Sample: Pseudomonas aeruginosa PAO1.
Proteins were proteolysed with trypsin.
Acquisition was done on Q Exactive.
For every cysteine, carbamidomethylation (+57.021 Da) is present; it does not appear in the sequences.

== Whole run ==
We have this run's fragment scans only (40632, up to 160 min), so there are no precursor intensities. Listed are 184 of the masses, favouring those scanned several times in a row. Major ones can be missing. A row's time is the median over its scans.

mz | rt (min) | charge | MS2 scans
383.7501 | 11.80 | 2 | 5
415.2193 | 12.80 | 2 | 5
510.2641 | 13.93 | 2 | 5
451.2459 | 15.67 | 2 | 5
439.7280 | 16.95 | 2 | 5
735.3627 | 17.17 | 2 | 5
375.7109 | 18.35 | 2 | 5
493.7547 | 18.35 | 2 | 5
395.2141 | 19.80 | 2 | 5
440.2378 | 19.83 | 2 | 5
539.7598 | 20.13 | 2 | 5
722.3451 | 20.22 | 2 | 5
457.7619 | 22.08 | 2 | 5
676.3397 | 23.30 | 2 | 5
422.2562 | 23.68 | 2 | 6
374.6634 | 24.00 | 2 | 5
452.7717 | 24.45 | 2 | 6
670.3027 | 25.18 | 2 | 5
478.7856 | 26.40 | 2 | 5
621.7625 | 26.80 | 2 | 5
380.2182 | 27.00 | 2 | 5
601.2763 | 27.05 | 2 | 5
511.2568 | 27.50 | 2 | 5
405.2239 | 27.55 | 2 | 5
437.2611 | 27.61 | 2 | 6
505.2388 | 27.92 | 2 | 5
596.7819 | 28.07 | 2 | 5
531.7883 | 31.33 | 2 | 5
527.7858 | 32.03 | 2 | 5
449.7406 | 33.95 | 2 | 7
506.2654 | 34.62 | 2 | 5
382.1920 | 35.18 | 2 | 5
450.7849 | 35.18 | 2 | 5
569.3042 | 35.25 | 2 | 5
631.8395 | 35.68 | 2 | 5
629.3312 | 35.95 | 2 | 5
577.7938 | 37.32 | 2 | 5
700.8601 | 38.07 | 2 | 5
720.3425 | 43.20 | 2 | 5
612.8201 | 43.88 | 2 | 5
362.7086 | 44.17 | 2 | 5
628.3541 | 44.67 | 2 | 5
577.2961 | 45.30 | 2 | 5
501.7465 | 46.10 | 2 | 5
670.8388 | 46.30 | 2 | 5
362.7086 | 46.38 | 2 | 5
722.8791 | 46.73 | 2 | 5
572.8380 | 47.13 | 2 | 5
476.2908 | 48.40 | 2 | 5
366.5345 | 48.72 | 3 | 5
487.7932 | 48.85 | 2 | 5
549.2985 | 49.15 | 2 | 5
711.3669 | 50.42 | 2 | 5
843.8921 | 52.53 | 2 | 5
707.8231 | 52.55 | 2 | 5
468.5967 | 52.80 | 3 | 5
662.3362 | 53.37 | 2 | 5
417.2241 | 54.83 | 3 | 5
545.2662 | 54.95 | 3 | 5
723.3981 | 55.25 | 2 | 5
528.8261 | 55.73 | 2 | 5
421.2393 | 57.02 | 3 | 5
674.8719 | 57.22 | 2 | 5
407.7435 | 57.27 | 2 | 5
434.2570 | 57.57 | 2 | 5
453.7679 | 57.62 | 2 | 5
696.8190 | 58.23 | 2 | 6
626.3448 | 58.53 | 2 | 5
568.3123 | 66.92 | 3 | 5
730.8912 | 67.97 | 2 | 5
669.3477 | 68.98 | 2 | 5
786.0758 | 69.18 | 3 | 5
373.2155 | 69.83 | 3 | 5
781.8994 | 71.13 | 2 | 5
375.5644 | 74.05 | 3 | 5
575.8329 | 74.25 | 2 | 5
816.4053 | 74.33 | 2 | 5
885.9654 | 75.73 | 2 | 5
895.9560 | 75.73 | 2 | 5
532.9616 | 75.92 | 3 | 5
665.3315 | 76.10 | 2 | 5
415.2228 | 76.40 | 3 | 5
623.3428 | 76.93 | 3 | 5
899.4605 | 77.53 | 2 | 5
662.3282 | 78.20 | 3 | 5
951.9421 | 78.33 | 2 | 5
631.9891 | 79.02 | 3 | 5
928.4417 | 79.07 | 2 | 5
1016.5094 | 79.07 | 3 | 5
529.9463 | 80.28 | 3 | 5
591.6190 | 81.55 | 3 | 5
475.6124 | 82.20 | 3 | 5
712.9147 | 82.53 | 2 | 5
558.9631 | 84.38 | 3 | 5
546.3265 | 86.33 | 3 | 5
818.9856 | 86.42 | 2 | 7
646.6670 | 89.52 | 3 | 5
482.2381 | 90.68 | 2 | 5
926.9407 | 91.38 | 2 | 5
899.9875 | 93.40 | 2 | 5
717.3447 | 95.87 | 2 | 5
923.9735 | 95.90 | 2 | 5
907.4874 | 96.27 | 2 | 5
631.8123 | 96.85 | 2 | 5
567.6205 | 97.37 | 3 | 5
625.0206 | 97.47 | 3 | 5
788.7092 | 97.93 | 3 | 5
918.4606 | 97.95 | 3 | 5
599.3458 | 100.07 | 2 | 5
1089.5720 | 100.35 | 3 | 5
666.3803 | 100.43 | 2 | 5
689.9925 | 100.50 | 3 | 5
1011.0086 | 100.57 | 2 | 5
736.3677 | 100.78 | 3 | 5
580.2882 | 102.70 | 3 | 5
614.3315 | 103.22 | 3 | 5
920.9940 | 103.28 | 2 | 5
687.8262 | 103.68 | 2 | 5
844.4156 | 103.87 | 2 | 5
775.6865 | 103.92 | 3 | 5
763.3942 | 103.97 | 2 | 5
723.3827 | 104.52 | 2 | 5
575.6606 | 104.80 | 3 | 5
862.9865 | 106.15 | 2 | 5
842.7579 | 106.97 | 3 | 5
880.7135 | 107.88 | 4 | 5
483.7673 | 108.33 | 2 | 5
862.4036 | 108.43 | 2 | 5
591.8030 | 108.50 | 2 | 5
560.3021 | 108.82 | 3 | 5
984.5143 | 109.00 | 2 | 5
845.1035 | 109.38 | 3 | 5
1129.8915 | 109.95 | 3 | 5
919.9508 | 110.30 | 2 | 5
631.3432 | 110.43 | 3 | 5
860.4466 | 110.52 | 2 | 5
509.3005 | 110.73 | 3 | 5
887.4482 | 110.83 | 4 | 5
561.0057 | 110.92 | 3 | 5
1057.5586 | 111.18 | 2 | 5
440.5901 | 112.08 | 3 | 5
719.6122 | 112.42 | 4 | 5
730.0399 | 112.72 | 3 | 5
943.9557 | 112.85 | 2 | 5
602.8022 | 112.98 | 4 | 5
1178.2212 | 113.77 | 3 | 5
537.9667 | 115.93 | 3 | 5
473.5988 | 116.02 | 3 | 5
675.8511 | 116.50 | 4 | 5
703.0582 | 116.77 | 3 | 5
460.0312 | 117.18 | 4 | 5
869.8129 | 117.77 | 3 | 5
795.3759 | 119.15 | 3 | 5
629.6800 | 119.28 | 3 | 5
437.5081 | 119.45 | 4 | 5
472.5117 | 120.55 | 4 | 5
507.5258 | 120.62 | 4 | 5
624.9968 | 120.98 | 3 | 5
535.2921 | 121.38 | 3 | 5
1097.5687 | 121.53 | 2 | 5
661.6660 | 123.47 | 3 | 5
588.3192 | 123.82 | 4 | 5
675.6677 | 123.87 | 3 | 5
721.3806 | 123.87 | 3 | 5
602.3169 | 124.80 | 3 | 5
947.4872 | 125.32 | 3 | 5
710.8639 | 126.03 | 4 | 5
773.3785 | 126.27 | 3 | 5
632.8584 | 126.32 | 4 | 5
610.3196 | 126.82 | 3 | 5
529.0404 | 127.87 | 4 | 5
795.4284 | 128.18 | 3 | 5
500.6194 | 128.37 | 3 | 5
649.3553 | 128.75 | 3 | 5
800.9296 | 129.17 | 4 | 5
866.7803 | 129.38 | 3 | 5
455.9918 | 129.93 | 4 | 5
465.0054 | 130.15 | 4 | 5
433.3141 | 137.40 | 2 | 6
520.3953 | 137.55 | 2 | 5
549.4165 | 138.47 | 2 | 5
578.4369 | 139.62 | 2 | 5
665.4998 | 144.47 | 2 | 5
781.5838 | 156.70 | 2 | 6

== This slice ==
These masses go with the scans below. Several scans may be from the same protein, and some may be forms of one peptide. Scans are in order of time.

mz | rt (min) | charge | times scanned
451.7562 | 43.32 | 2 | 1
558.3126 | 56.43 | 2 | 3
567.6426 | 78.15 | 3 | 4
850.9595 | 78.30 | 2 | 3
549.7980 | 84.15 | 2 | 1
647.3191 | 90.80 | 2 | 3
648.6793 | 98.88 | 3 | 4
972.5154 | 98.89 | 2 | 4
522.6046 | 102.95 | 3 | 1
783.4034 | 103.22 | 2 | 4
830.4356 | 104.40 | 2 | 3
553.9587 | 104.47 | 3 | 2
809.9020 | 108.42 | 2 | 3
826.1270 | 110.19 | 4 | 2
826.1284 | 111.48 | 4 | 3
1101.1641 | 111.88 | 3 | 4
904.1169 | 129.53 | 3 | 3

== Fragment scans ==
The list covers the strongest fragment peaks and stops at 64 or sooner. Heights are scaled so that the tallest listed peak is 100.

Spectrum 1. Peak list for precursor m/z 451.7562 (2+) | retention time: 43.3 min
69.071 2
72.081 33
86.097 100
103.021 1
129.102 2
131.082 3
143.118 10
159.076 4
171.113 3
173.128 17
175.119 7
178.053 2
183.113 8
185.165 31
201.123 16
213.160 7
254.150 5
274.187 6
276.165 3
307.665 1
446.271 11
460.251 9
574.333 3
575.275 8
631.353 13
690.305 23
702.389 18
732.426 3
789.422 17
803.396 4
Fragment ions:
175.119 y1 +R
276.165 y2 +T
446.271 y4 +GL
574.333 y5 +Q
631.353 y6 +G
702.389 y7 +A
789.422 y8 +S
201.123 b2 +IS
307.665 y6-NH3 2+
183.113 b2-H2O
254.150 b3-H2O
173.128 a2
131.082 internal-SA-CO
143.118 internal-GL-CO
159.076 internal-SA
171.113 internal-GL
86.097 immonium L/I
Likeliest peptide: ISAGQGLTR (99%)
Protein: NAD-specific glutamate dehydrogenase (gdhB, Q9HZE0)

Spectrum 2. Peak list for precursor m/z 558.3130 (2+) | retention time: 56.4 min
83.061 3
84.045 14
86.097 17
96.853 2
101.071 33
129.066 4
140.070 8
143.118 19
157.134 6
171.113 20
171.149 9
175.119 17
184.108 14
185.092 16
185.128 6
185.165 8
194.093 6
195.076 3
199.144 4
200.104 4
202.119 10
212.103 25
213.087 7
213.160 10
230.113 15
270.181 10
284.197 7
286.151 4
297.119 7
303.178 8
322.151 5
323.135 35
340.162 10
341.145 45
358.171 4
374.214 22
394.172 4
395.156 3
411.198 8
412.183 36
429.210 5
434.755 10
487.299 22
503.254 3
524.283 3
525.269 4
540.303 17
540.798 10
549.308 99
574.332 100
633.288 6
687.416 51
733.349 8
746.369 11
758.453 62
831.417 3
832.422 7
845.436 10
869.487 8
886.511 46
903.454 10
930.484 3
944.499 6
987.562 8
Fragment ions:
175.119 y1 +R
303.178 y2 +Q
374.214 y3 +A
487.299 y4 +L
574.332 y5 +S
687.416 y6 +L
758.453 y7 +A
886.511 y8 +Q
987.562 y9 +T
230.113 b2 +QT
358.171 b3 +Q
429.210 b4 +A
286.151 y2-NH3
869.487 y8-NH3
434.755 y8-H2O 2+
212.103 b2-H2O
213.087 b2-NH3
340.162 b3-H2O
341.145 b3-NH3
411.198 b4-H2O
412.183 b4-NH3
524.283 b5-H2O
525.269 b5-NH3
101.071 a1
202.119 a2
549.308 p-H2O 2+
157.134 internal-AL-CO
185.128 internal-AL
200.104 internal-QA
84.045 immonium Q-NH3
86.097 immonium L/I
Likeliest peptide: QTQALSLAQR (99%)
Protein: NAD-specific glutamate dehydrogenase (gdhB, Q9HZE0)
Looks chimeric with: VLAVTEAEQR [z=2] - b2 213.160, b3 284.197, y6 733.349, y7 832.422, y8 903.454

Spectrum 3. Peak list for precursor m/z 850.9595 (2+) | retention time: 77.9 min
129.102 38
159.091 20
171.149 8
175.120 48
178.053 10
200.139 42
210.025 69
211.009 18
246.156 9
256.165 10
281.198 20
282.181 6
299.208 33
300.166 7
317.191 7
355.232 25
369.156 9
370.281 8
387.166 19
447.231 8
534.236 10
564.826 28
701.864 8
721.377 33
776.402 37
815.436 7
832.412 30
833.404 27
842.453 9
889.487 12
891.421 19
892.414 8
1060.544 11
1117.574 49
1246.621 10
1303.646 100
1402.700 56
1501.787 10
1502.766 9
Fragment ions:
175.120 y1 +R
246.156 y2 +A
776.402 y7
889.487 y8 +L
1060.544 y10 +GN
1117.574 y11 +G
1246.621 y12 +E
1303.646 y13 +G
1402.700 y14 +V
701.864 y14 2+
1501.787 y15 +V
815.436 y16 2+ +K
200.139 b2 +AK
299.208 b3 +V
281.198 b3-H2O
282.181 b3-NH3
842.453 p-NH3 2+
256.165 internal-VVG
Likeliest peptide: AKVVGEGGNLGMTQLAR (99%)
Protein: NAD-specific glutamate dehydrogenase (gdhB, Q9HZE0)

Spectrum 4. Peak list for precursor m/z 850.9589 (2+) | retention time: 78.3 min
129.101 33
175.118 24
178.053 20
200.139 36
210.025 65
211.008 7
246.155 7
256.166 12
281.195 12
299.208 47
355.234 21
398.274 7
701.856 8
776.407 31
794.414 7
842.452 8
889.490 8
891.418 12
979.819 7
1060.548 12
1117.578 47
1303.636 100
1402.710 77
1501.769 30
The same precursor as scan 3 and at about the same time. The peaks in common include that scan's y7, y8, y10, y11, y13, y14, y14 2+ and y15.
Fragment ions:
175.118 y1 +R
246.155 y2 +A
776.407 y7
889.490 y8 +L
1060.548 y10 +GN
1117.578 y11 +G
1303.636 y13 +GE
1402.710 y14 +V
701.856 y14 2+
1501.769 y15 +V
200.139 b2 +AK
299.208 b3 +V
398.274 b4 +V
281.195 b3-H2O
794.414 b9-H2O
842.452 p-NH3 2+
256.166 internal-VVG
Likeliest peptide: AKVVGEGGNLGMTQLAR (99%)
Protein: NAD-specific glutamate dehydrogenase (gdhB, Q9HZE0)

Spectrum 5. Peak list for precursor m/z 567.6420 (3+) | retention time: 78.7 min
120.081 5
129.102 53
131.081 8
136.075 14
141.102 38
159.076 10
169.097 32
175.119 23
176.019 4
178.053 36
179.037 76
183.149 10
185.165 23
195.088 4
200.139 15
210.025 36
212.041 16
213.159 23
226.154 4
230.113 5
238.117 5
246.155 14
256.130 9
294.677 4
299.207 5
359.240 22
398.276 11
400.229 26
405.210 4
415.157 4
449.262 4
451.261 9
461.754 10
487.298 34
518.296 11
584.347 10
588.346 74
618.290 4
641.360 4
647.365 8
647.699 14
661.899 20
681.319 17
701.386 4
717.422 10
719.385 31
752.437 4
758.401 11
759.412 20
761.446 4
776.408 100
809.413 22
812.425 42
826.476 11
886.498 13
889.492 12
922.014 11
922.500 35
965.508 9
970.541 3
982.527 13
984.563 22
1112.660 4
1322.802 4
The same neutral mass as scan 3, in a different charge state. Recurring here: scan 3's b2, b3, y1, y2, y7 and y8.
Fragment ions:
175.119 y1 +R
246.155 y2 +A
359.240 y3 +L
487.298 y4 +Q
588.346 y5 +T
294.677 y5 2+
719.385 y6 +M
776.408 y7 +G
889.492 y8 +L
200.139 b2 +AK
299.207 b3 +V
398.276 b4 +V
641.360 b7 +GEG
812.425 b9 +GN
982.527 b11 +LG
758.401 y7-H2O
141.102 b3-H2O 2+
965.508 b11-NH3
230.113 internal-TQ
Likeliest peptide: AKVVGEGGNLGMTQLAR (99%)
Protein: NAD-specific glutamate dehydrogenase (gdhB, Q9HZE0)

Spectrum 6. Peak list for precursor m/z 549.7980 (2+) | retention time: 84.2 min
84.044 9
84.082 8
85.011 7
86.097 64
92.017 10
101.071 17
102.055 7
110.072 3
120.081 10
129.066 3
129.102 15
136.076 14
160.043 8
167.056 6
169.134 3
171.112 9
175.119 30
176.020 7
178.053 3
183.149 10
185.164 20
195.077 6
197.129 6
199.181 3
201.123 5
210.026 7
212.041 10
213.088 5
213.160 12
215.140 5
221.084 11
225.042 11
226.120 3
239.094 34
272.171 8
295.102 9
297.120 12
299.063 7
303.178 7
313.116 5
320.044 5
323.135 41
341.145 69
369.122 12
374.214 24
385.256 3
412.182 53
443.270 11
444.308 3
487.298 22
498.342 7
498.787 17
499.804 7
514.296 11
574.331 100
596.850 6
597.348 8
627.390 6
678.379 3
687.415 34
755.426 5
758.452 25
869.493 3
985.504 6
Relative to scan 2, the neutral mass is about 17.03 Da lighter. The peaks in common include that scan's y1, y2, y3, y4, y5, y6 and y7. Moved by the same mass: scan 2's b2 to 213.088, b3 to 341.145, b4 to 412.182.
Fragment ions:
175.119 y1 +R
303.178 y2 +Q
374.214 y3 +A
487.298 y4 +L
574.331 y5 +S
687.415 y6 +L
758.452 y7 +A
213.088 b2 +(pyro)-QT
341.145 b3 +Q
412.182 b4 +A
195.077 b2-H2O
323.135 b3-H2O
84.044 a1
201.123 internal-LS
86.097 immonium L/I
101.071 immonium Q
Likeliest peptide: (pyro)-QTQALSLAQR (99%)
Protein: NAD-specific glutamate dehydrogenase (gdhB, Q9HZE0)

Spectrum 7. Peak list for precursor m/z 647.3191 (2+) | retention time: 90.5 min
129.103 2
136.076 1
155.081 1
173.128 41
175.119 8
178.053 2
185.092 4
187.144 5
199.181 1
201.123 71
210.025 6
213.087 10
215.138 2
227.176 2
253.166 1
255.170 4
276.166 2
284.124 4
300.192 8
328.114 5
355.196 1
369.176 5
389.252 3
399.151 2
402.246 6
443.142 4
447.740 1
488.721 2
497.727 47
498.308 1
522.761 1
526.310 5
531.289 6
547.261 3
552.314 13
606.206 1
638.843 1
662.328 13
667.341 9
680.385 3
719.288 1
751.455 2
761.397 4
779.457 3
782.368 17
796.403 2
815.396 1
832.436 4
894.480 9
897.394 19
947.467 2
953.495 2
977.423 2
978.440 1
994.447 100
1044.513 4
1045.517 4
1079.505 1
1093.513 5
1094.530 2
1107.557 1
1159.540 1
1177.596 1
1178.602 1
Fragment ions:
175.119 y1 +R
276.166 y2 +T
389.252 y3 +L
552.314 y4 +Y
667.341 y5 +D
782.368 y6 +D
897.394 y7 +D
994.447 y8 +P
497.727 y8 2+
1093.513 y9 +V
547.261 y9 2+
201.123 b2 +SL
300.192 b3 +V
977.423 y8-NH3
488.721 y8-H2O 2+
173.128 a2
185.092 internal-PD-CO
187.144 internal-LT-CO
213.087 internal-PD
215.138 internal-LT
328.114 internal-PDD
443.142 internal-PDDD
606.206 internal-PDDDY
719.288 internal-PDDDYL
136.076 immonium Y
Likeliest peptide: SLVPDDDYLTR (99%)
Protein: NAD-specific glutamate dehydrogenase (gdhB, Q9HZE0)
Looks chimeric with: LRQQPGVDPDAVMEGVAR [z=3] - y4 402.246, b4 526.310, y5 531.289, y6 662.328, b6 680.385, y7 761.397, b7 779.457, y8 832.436, b8 894.480, y9 947.467, y10 1044.513, y11 1159.540, b11 1177.596

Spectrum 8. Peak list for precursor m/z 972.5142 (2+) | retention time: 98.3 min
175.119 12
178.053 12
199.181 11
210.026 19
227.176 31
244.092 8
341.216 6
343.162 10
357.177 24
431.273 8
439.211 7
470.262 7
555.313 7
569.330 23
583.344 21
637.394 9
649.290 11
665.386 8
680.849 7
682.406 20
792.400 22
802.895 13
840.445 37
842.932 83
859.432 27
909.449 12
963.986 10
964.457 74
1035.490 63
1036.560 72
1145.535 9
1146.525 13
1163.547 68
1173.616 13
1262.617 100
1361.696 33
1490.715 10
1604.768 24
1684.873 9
Fragment ions:
175.119 y1 +R
431.273 y3 +KQ
792.400 y6 +MTE
964.457 y8 +GD
1035.490 y9 +A
1163.547 y10 +Q
1262.617 y11 +V
1361.696 y12 +V
1490.715 y13 +E
1604.768 y14 +N
802.895 y14 2+
859.432 y15 2+ +L
227.176 b2 +IL
583.344 b5 +LNE
682.406 b6 +V
1145.535 y10-H2O
1146.525 y10-NH3
665.386 b6-NH3
199.181 a2
244.092 internal-NE
341.216 internal-LLN
343.162 internal-NEV
357.177 internal-LNE
470.262 internal-LLNE
Likeliest peptide: ILLNEVVQAGDMTEKQR (99%)
Protein: NAD-specific glutamate dehydrogenase (gdhB, Q9HZE0)
Looks chimeric with: FLPLDGEHPVPMATPAPR [z=2] - y8 840.445, b8 909.449, y10 1036.560, y11 1173.616

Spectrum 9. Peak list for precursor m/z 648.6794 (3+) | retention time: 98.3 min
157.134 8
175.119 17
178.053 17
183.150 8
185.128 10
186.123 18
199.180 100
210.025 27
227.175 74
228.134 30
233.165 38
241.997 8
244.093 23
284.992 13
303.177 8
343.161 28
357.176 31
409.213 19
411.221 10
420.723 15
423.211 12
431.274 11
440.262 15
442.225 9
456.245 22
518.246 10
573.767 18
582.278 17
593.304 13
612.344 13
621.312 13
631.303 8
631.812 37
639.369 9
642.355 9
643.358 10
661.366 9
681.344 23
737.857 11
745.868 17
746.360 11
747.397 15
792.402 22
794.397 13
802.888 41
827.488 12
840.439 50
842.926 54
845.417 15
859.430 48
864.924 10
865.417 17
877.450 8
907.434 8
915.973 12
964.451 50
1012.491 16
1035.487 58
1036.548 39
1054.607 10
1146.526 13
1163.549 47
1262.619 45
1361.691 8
The same neutral mass as scan 8, at another charge and at about the same time. The peaks in common include scan 8's y6, y8, y9, y10, y11, y12, y14 2+ and y15 2+.
Fragment ions:
175.119 y1 +R
303.177 y2 +Q
431.274 y3 +K
661.366 y5 +TE
792.402 y6 +M
907.434 y7 +D
964.451 y8 +G
1035.487 y9 +A
518.246 y9 2+
1163.549 y10 +Q
582.278 y10 2+
1262.619 y11 +V
631.812 y11 2+
1361.691 y12 +V
681.344 y12 2+
745.868 y13 2+ +E
802.888 y14 2+ +N
859.430 y15 2+ +L
915.973 y16 2+ +L
227.175 b2 +IL
643.358 y5-H2O
1146.526 y10-NH3
573.767 y10-NH3 2+
199.180 a2
228.134 internal-LN
244.093 internal-NE
343.161 internal-NEV
357.176 internal-LNE
456.245 internal-LNEV
Likeliest peptide: ILLNEVVQAGDMTEKQR (99%)
Protein: NAD-specific glutamate dehydrogenase (gdhB, Q9HZE0)

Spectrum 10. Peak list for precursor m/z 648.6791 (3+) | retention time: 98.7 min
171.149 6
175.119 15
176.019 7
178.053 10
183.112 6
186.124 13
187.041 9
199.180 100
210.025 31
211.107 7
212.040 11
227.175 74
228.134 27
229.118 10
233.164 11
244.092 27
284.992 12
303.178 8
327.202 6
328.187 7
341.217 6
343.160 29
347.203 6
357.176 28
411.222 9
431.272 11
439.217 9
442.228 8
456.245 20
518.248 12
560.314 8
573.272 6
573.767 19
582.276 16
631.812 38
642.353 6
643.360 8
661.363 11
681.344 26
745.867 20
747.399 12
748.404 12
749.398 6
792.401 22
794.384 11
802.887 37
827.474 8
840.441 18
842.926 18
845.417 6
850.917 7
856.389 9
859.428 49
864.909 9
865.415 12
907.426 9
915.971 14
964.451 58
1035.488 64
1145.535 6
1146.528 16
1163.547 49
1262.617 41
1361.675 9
Same precursor as scan 9 and at about the same time. The peaks in common include scan 9's y11, y11 2+, y12, y12 2+, y13 2+, y14 2+, y15 2+ and y16 2+.
Fragment ions:
175.119 y1 +R
303.178 y2 +Q
431.272 y3 +K
560.314 y4 +E
661.363 y5 +T
792.401 y6 +M
907.426 y7 +D
964.451 y8 +G
1035.488 y9 +A
518.248 y9 2+
1163.547 y10 +Q
582.276 y10 2+
1262.617 y11 +V
631.812 y11 2+
1361.675 y12 +V
681.344 y12 2+
745.867 y13 2+ +E
802.887 y14 2+ +N
859.428 y15 2+ +L
915.971 y16 2+ +L
227.175 b2 +IL
1145.535 y10-H2O
1146.528 y10-NH3
573.272 y10-H2O 2+
573.767 y10-NH3 2+
850.917 y15-NH3 2+
199.180 a2
211.107 internal-EV-H2O
228.134 internal-LN
229.118 internal-EV
244.092 internal-NE
327.202 internal-VVQ
328.187 internal-EVV
341.217 internal-LLN
343.160 internal-NEV
357.176 internal-LNE
442.228 internal-NEVV
456.245 internal-LNEV
Likeliest peptide: ILLNEVVQAGDMTEKQR (99%)
Protein: NAD-specific glutamate dehydrogenase (gdhB, Q9HZE0)

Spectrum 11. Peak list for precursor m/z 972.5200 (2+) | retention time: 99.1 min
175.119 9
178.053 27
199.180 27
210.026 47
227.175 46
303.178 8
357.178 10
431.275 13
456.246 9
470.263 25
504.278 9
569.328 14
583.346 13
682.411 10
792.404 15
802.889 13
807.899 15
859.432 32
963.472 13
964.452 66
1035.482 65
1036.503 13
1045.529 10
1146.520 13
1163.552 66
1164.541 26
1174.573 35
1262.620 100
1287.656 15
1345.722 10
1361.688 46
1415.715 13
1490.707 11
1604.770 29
Same neutral mass as scan 9, in a different charge state. Shared peaks include that scan's y6, y8, y9, y10, y11, y12, y14 2+ and y15 2+.
Fragment ions:
175.119 y1 +R
303.178 y2 +Q
431.275 y3 +K
792.404 y6 +MTE
964.452 y8 +GD
1035.482 y9 +A
1163.552 y10 +Q
1262.620 y11 +V
1361.688 y12 +V
1604.770 y14 +NE
802.889 y14 2+
859.432 y15 2+ +L
227.175 b2 +IL
583.346 b5 +LNE
682.411 b6 +V
1146.520 y10-NH3
199.180 a2
357.178 internal-LNE
456.246 internal-LNEV
470.263 internal-LLNE
Likeliest peptide: ILLNEVVQAGDMTEKQR (99%)
Protein: NAD-specific glutamate dehydrogenase (gdhB, Q9HZE0)

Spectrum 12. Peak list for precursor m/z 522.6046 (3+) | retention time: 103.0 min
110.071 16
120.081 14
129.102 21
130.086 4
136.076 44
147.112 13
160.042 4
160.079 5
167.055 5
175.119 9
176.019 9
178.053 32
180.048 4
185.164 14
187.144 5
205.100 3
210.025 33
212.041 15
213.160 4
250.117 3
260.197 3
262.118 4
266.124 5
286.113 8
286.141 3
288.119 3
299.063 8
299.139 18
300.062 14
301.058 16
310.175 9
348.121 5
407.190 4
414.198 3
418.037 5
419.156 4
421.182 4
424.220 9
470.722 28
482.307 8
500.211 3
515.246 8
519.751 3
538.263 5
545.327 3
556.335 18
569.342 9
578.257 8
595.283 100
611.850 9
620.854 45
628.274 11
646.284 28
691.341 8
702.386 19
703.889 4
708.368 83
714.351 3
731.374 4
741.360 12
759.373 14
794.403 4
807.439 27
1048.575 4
Fragment ions:
147.112 y1 +K
310.175 y2 +Y
424.220 y3 +N
538.263 y4 +N
595.283 y5 +G
708.368 y6 +L
807.439 y7 +V
1048.575 y10 +GAL
348.121 b3 +MTD
419.156 b4 +A
646.284 b7 +VGA
759.373 b8 +L
129.102 y1-H2O
130.086 y1-NH3
407.190 y3-NH3
578.257 y5-NH3
691.341 y6-NH3
500.211 b5-H2O
628.274 b7-H2O
741.360 b8-H2O
205.100 a2
731.374 a8
185.164 internal-LV-CO
213.160 internal-LV
286.113 internal-GNN
286.141 internal-DAV
288.119 internal-TDA
136.076 immonium Y
Likeliest peptide: MTDAVGALVLGNNYK (99%)
Protein: NAD-specific glutamate dehydrogenase (gdhB, Q9HZE0)

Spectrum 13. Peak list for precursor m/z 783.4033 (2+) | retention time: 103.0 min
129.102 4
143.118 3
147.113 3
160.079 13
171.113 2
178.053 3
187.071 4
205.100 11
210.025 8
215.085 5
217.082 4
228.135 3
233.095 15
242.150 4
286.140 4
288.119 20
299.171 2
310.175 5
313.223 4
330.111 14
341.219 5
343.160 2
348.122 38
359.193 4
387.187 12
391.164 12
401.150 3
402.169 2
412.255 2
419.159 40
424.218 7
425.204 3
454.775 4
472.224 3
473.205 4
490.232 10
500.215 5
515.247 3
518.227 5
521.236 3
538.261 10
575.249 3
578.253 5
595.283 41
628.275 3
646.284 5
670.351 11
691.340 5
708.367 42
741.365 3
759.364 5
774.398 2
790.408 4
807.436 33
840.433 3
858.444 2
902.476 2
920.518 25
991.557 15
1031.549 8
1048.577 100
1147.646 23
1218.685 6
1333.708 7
The same neutral mass as scan 12, in a different charge state and at about the same time. Shared peaks include scan 12's y1, y2, y3, y4, y5, y6, y7 and y10.
Fragment ions:
147.113 y1 +K
310.175 y2 +Y
424.218 y3 +N
538.261 y4 +N
595.283 y5 +G
708.367 y6 +L
807.436 y7 +V
920.518 y8 +L
991.557 y9 +A
1048.577 y10 +G
1147.646 y11 +V
1218.685 y12 +A
1333.708 y13 +D
233.095 b2 +MT
348.122 b3 +D
419.159 b4 +A
518.227 b5 +V
575.249 b6 +G
646.284 b7 +A
759.364 b8 +L
858.444 b9 +V
129.102 y1-H2O
521.236 y4-NH3
578.253 y5-NH3
691.340 y6-NH3
790.408 y7-NH3
1031.549 y10-NH3
215.085 b2-H2O
330.111 b3-H2O
401.150 b4-H2O
500.215 b5-H2O
628.275 b7-H2O
741.365 b8-H2O
840.433 b9-H2O
205.100 a2
391.164 a4
490.232 a5
774.398 p-H2O 2+
143.118 internal-AV-CO
171.113 internal-AV
187.071 internal-DA
217.082 internal-TD
228.135 internal-AVG
242.150 internal-GAL
286.140 internal-DAV
288.119 internal-TDA
299.171 internal-AVGA
341.219 internal-VGAL
343.160 internal-DAVG
387.187 internal-TDAV
Likeliest peptide: MTDAVGALVLGNNYK (99%)
Protein: NAD-specific glutamate dehydrogenase (gdhB, Q9HZE0)

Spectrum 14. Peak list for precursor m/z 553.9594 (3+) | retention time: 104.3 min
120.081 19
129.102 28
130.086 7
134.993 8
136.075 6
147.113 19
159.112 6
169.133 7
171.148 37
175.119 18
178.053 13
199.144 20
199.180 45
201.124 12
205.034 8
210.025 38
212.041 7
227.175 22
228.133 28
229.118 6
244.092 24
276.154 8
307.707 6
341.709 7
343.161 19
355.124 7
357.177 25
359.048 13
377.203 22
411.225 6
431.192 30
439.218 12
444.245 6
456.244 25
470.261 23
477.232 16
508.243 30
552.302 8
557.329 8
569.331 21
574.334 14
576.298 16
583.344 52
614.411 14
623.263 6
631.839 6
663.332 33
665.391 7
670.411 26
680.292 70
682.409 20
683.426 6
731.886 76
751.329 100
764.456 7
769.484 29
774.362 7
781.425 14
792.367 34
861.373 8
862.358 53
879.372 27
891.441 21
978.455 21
Against scan 8, the neutral mass is about 284.16 Da lighter. Shared peaks include scan 8's b2, b5 and b6. Moved by the same mass: scan 8's y3 to 147.113 (y1 here), y6 to 508.243 (y4 here), y8 to 680.292 (y6 here), y9 to 751.329 (y7 here), y11 to 978.455 (y9 here).
Fragment ions:
147.113 y1 +K
276.154 y2 +E
377.203 y3 +T
508.243 y4 +M
680.292 y6 +GD
751.329 y7 +A
978.455 y9 +VQ
227.175 b2 +IL
583.344 b5 +LNE
682.409 b6 +V
129.102 y1-H2O
130.086 y1-NH3
861.373 y8-H2O
862.358 y8-NH3
431.192 y8-H2O 2+
665.391 b6-NH3
764.456 b7-NH3
199.180 a2
171.148 internal-VV-CO
199.144 internal-VV
201.124 internal-EV-CO
228.133 internal-LN
229.118 internal-EV
244.092 internal-NE
343.161 internal-NEV
357.177 internal-LNE
456.244 internal-LNEV
470.261 internal-LLNE
Likeliest peptide: ILLNEVVQAGDMTEK (99%)
Protein: NAD-specific glutamate dehydrogenase (gdhB, Q9HZE0)

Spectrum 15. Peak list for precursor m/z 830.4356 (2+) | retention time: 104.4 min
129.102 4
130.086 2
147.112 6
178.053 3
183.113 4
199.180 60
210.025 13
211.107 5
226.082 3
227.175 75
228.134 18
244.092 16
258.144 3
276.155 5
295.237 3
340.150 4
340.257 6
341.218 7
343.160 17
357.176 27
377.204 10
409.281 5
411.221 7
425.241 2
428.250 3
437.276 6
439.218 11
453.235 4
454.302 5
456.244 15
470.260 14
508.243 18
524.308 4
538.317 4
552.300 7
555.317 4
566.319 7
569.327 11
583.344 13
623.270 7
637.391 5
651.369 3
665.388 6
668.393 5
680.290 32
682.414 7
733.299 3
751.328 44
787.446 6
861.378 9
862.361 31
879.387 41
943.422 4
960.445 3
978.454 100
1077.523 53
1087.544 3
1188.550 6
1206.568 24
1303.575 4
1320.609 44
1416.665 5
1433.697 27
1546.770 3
The same neutral mass as scan 14, in a different charge state and at about the same time. Recurring here: scan 14's b6, y1, y2, y3, y4, y6, y7 and y9.
Fragment ions:
147.112 y1 +K
276.155 y2 +E
377.204 y3 +T
508.243 y4 +M
623.270 y5 +D
680.290 y6 +G
751.328 y7 +A
879.387 y8 +Q
978.454 y9 +V
1077.523 y10 +V
1206.568 y11 +E
1320.609 y12 +N
1433.697 y13 +L
1546.770 y14 +L
227.175 b2 +IL
340.257 b3 +L
454.302 b4 +N
583.344 b5 +E
682.414 b6 +V
129.102 y1-H2O
130.086 y1-NH3
258.144 y2-H2O
861.378 y8-H2O
862.361 y8-NH3
960.445 y9-H2O
1188.550 y11-H2O
1303.575 y12-NH3
1416.665 y13-NH3
437.276 b4-NH3
566.319 b5-NH3
665.388 b6-NH3
199.180 a2
226.082 internal-NE-H2O
228.134 internal-LN
244.092 internal-NE
341.218 internal-LLN
343.160 internal-NEV
357.176 internal-LNE
456.244 internal-LNEV
470.260 internal-LLNE
Likeliest peptide: ILLNEVVQAGDMTEK (99%)
Protein: NAD-specific glutamate dehydrogenase (gdhB, Q9HZE0)

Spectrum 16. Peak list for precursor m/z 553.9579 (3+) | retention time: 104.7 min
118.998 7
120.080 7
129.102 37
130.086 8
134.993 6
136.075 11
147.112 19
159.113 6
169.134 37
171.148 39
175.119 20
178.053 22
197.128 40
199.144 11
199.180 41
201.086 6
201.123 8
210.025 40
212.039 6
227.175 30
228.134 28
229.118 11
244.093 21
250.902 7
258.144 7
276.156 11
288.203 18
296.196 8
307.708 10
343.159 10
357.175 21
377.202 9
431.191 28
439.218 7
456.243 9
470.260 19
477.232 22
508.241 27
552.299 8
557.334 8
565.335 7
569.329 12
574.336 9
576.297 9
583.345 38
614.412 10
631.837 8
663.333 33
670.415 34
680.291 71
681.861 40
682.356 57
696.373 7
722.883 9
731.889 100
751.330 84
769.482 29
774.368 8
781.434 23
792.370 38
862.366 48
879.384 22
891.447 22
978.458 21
Same precursor as scan 14 and at about the same time. The peaks in common include that scan's b5, y1, y2, y3, y4, y6, y7 and y9.
Fragment ions:
147.112 y1 +K
276.156 y2 +E
377.202 y3 +T
508.241 y4 +M
680.291 y6 +GD
751.330 y7 +A
879.384 y8 +Q
978.458 y9 +V
227.175 b2 +IL
583.345 b5 +LNE
129.102 y1-H2O
130.086 y1-NH3
258.144 y2-H2O
862.366 y8-NH3
431.191 y8-H2O 2+
565.335 b5-H2O
199.180 a2
244.093 internal-AGD
343.159 internal-NEV
357.175 internal-LNE
456.243 internal-LNEV
470.260 internal-LLNE
Likeliest peptide: ILLNEVVQAGDMTEK (99%)
Protein: NAD-specific glutamate dehydrogenase (gdhB, Q9HZE0)

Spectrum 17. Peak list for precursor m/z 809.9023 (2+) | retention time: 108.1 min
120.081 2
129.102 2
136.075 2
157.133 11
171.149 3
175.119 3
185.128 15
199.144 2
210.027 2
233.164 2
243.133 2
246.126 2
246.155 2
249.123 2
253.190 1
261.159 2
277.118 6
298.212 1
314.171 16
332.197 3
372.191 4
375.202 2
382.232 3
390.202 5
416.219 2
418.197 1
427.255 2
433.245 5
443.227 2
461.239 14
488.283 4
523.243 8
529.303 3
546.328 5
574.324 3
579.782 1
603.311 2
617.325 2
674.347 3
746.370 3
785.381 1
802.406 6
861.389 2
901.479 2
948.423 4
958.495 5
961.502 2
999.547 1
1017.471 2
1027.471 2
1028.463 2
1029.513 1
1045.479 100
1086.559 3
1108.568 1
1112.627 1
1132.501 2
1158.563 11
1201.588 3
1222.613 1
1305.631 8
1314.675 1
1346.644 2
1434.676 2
Fragment ions:
175.119 y1 +R
375.202 y3 +AE
488.283 y4 +L
617.325 y5 +E
746.370 y6 +E
861.389 y7 +D
948.423 y8 +S
1045.479 y9 +P
523.243 y9 2+
1158.563 y10 +L
579.782 y10 2+
1305.631 y11 +F
1434.676 y12 +E
185.128 b2 +AL
314.171 b3 +E
461.239 b4 +F
574.324 b5 +L
1027.471 y9-H2O
443.227 b4-H2O
157.133 a2
433.245 a4
546.328 a5
233.164 internal-FL-CO
243.133 internal-LE
249.123 internal-EF-CO
261.159 internal-FL
277.118 internal-EF
372.191 internal-LEF-H2O
390.202 internal-LEF
120.081 immonium F
Likeliest peptide: ALEFLPSDEELAER (99%)
Protein: NAD-specific glutamate dehydrogenase (gdhB, Q9HZE0)
Looks chimeric with: VVINKENTTIIDGAGVQADIEAR [z=3] - b2 199.144, y2 246.155, y5 603.311, y6 674.347, y7 802.406, y8 901.479, y9 958.495, b9 999.547, y11 1086.559, b10 1112.627

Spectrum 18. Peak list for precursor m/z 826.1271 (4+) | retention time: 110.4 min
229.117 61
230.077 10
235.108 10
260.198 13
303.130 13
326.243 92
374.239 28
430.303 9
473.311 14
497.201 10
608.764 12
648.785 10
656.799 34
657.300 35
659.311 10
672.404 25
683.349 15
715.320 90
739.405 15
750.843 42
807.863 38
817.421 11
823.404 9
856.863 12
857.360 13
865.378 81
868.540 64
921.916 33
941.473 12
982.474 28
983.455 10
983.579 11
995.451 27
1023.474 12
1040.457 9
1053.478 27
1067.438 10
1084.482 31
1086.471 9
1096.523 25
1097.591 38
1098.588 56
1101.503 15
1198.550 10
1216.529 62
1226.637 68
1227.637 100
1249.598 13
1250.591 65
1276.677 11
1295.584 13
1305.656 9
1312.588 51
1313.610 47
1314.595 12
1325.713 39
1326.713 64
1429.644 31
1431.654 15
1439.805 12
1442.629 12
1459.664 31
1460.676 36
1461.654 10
Fragment ions:
260.198 y2 +IK
374.239 y3 +N
473.311 y4 +V
739.405 y6 +HE
941.473 y8 +SD
1101.503 y9 +C
1216.529 y10 +D
608.764 y10 2+
1429.644 y13 +GGV
715.320 y13 2+
750.843 y14 2+ +A
807.863 y15 2+ +N
865.378 y16 2+ +D
921.916 y17 2+ +I
995.451 y18 2+ +F
229.117 b2 +VE
683.349 b6
982.474 b10
1096.523 b11 +N
1312.588 b13 +TD
656.799 b13 2+
1459.664 b14 +F
1084.482 y9-NH3
856.863 y16-NH3 2+
1295.584 b13-NH3
1442.629 b14-NH3
230.077 internal-DN
657.300 b13 2+ iso1
857.360 y16-NH3 2+ iso1
1460.676 b14 iso1
Likeliest peptide: VEFGLHGGANNTDFIDNAGGVDCSDHEVNIK (99%)
Protein: NAD-specific glutamate dehydrogenase (gdhB, Q9HZE0)

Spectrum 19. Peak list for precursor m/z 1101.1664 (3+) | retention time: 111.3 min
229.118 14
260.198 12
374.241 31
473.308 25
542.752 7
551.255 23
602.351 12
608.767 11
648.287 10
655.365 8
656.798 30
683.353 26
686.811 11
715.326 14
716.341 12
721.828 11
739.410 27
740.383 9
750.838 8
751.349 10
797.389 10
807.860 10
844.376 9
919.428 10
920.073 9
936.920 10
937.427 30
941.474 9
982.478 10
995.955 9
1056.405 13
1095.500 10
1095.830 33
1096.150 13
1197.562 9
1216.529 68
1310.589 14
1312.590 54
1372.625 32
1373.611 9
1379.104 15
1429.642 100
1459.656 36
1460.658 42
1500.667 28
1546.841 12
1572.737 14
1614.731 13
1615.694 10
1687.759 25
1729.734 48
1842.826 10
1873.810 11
Same neutral mass as scan 18, in a different charge state. The peaks in common include scan 18's y6, y8, y10, y10 2+, y13, y13 2+, y14 2+ and y15 2+.
Fragment ions:
260.198 y2 +IK
374.241 y3 +N
473.308 y4 +V
602.351 y5 +E
739.410 y6 +H
941.474 y8 +SD
551.255 y9 2+ +C
1216.529 y10 +D
608.767 y10 2+
1372.625 y12 +GV
686.811 y12 2+
1429.642 y13 +G
715.326 y13 2+
1500.667 y14 +A
750.838 y14 2+
1614.731 y15 +N
807.860 y15 2+
1729.734 y16 +D
1842.826 y17 +I
229.118 b2 +VE
683.353 b6
740.383 b7 +G
797.389 b8 +G
982.478 b10 +AN
1197.562 b12 +NT
1312.590 b13 +D
656.798 b13 2+
1459.656 b14 +F
1572.737 b15 +I
1687.759 b16 +D
844.376 b16 2+
936.920 b18 2+ +NA
648.287 b13-NH3 2+
721.828 b14-NH3 2+
1095.500 p-NH3 3+
1095.830 p-NH3 3+ iso1
1460.658 b14 iso1
Likeliest peptide: VEFGLHGGANNTDFIDNAGGVDCSDHEVNIK (99%)
Protein: NAD-specific glutamate dehydrogenase (gdhB, Q9HZE0)

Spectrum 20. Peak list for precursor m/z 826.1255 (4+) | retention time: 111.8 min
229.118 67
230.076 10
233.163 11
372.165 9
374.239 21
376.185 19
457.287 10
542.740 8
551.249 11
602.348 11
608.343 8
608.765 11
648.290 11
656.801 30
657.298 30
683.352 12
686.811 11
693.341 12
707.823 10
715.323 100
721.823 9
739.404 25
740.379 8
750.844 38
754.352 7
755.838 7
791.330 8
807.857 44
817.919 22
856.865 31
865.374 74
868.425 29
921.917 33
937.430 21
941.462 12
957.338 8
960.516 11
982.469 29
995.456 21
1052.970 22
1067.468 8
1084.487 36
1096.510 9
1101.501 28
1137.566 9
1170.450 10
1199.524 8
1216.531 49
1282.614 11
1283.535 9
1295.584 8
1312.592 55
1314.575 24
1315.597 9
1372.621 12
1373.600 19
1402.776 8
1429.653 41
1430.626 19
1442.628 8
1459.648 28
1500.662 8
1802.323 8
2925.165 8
The same neutral mass as scan 19, at another charge. Shared peaks include scan 19's y10 2+, y12, y12 2+, y13, y13 2+, y14, y14 2+ and y15 2+.
Fragment ions:
374.239 y3 +NIK
602.348 y5 +EV
739.404 y6 +H
941.462 y8 +SD
1101.501 y9 +C
551.249 y9 2+
1216.531 y10 +D
608.765 y10 2+
1315.597 y11 +V
1372.621 y12 +G
686.811 y12 2+
1429.653 y13 +G
715.323 y13 2+
1500.662 y14 +A
750.844 y14 2+
807.857 y15 2+ +N
865.374 y16 2+ +D
921.917 y17 2+ +I
995.456 y18 2+ +F
1052.970 y19 2+ +D
229.118 b2 +VE
376.185 b3 +F
683.352 b6 +GLH
740.379 b7 +G
868.425 b9 +GA
982.469 b10 +N
1096.510 b11 +N
1312.592 b13 +TD
656.801 b13 2+
1459.648 b14 +F
1084.487 y9-NH3
542.740 y9-NH3 2+
856.865 y16-NH3 2+
1295.584 b13-NH3
648.290 b13-NH3 2+
1442.628 b14-NH3
721.823 b14-NH3 2+
230.076 internal-DN
657.298 b13 2+ iso1
Likeliest peptide: VEFGLHGGANNTDFIDNAGGVDCSDHEVNIK (99%)
Protein: NAD-specific glutamate dehydrogenase (gdhB, Q9HZE0)

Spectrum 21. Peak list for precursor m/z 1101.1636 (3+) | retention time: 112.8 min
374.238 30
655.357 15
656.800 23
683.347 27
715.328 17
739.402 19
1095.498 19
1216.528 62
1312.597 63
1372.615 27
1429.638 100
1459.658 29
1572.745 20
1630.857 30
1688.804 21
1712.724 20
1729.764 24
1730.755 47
Same neutral mass as scan 20, in a different charge state. The peaks in common include that scan's b13 2+, b14, y3, y6, y10, y12, y13 and y13 2+.
Fragment ions:
374.238 y3 +NIK
739.402 y6 +HEV
1216.528 y10
1372.615 y12 +GV
1429.638 y13 +G
715.328 y13 2+
1729.764 y16 +DNA
683.347 b6
1312.597 b13
656.800 b13 2+
1459.658 b14 +F
1572.745 b15 +I
1712.724 y16-NH3
655.357 a6
1095.498 p-NH3 3+
1730.755 y16 iso1
Likeliest peptide: VEFGLHGGANNTDFIDNAGGVDCSDHEVNIK (90%)
Protein: NAD-specific glutamate dehydrogenase (gdhB, Q9HZE0)

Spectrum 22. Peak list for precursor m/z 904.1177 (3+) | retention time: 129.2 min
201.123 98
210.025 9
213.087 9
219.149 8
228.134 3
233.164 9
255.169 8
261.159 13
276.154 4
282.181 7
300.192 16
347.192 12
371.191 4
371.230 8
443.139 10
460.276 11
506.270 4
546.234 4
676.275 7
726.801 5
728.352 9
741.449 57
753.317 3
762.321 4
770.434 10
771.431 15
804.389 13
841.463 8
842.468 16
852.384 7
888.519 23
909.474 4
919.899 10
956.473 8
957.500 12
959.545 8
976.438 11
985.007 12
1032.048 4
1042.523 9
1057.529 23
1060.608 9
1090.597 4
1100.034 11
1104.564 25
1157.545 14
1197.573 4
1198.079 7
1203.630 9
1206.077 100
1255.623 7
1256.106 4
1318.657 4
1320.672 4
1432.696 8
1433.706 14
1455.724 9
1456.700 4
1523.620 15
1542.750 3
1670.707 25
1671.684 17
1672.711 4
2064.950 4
Relative to scan 7, the neutral mass is about 1416.71 Da heavier. Recurring here: scan 7's b2 and b3. Moved by the same mass, divided by the ion's charge: scan 7's y8 2+ to 1206.077 (y21 2+ here), y9 2+ to 1255.623 (y22 2+ here).
Fragment ions:
276.154 y2 +EK
347.192 y3 +A
460.276 y4 +L
741.449 y7 +PAL
371.230 y7 2+
888.519 y8 +F
959.545 y9 +A
1060.608 y10 +T
1320.672 y12 +ME
985.007 y17 2+
1042.523 y18 2+ +D
1100.034 y19 2+ +D
1157.545 y20 2+ +D
1206.077 y21 2+ +P
804.389 y21 3+
1255.623 y22 2+ +V
201.123 b2 +SL
300.192 b3 +V
1197.573 y21-NH3 2+
282.181 b3-H2O
976.438 b17-H2O 2+
213.087 internal-PD
443.139 internal-PDDD
1198.079 y21-NH3 2+ iso1
Likeliest peptide: SLVPDDDYLTRDMETAFPALLAEK (99%)
Protein: NAD-specific glutamate dehydrogenase (gdhB, Q9HZE0)

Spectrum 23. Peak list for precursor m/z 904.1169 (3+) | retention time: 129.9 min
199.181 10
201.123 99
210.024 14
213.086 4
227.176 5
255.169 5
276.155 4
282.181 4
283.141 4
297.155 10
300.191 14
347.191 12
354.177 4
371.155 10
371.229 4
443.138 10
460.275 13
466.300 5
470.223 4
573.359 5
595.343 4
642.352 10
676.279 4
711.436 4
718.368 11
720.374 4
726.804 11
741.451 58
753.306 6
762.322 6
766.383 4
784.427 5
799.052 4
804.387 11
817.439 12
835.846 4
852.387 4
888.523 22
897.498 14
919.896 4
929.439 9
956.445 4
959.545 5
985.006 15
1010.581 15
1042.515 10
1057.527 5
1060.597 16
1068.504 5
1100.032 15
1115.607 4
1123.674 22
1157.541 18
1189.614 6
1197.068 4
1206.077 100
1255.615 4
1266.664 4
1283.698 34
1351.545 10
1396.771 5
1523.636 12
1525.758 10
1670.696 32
Same precursor as scan 22. The peaks in common include scan 22's y10, y17 2+, y18 2+, y19 2+, y20 2+, y21 2+, y21 3+ and y22 2+.
Fragment ions:
276.155 y2 +EK
347.191 y3 +A
460.275 y4 +L
573.359 y5 +L
741.451 y7 +PA
371.229 y7 2+
888.523 y8 +F
959.545 y9 +A
1060.597 y10 +T
718.368 y13 2+ +DME
985.006 y17 2+
1042.515 y18 2+ +D
1100.032 y19 2+ +D
1157.541 y20 2+ +D
1206.077 y21 2+ +P
804.387 y21 3+
1255.615 y22 2+ +V
201.123 b2 +SL
300.191 b3 +V
1197.068 y21-H2O 2+
282.181 b3-H2O
199.181 internal-LL-CO
213.086 internal-PD
227.176 internal-LL
443.138 internal-PDDD
466.300 internal-PALLA
595.343 internal-PALLAE
Likeliest peptide: SLVPDDDYLTRDMETAFPALLAEK (99%)
Protein: NAD-specific glutamate dehydrogenase (gdhB, Q9HZE0)

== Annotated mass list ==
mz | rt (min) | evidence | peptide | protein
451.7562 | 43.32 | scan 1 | ISAGQGLTR | gdhB
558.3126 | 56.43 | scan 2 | QTQALSLAQR | gdhB
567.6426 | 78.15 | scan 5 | AKVVGEGGNLGMTQLAR | gdhB
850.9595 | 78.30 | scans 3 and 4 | AKVVGEGGNLGMTQLAR | gdhB
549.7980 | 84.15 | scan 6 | (pyro)-QTQALSLAQR | gdhB
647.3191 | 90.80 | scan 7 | SLVPDDDYLTR | gdhB
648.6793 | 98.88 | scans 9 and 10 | ILLNEVVQAGDMTEKQR | gdhB
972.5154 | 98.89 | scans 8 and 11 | ILLNEVVQAGDMTEKQR | gdhB
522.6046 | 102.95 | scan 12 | MTDAVGALVLGNNYK | gdhB
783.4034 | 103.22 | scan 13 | MTDAVGALVLGNNYK | gdhB
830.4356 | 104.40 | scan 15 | ILLNEVVQAGDMTEK | gdhB
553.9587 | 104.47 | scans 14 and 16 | ILLNEVVQAGDMTEK | gdhB
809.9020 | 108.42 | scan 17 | ALEFLPSDEELAER | gdhB
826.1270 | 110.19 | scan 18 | VEFGLHGGANNTDFIDNAGGVDCSDHEVNIK | gdhB
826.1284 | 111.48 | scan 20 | VEFGLHGGANNTDFIDNAGGVDCSDHEVNIK | gdhB
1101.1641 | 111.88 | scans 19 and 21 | VEFGLHGGANNTDFIDNAGGVDCSDHEVNIK | gdhB
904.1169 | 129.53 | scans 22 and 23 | SLVPDDDYLTRDMETAFPALLAEK | gdhB

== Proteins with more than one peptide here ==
- Scans 1, 2, 3, 4, 5, 6, 7, 8, 9, 10, 11, 12, 13, 14, 15, 16, 17, 18, 19, 20, 21, 22 and 23: 10 peptides of NAD-specific glutamate dehydrogenase (gdhB, Q9HZE0). These scans cover residues 1133-1197, 1204-1228, 1253-1275 and 1296-1319 of its 1620 residues.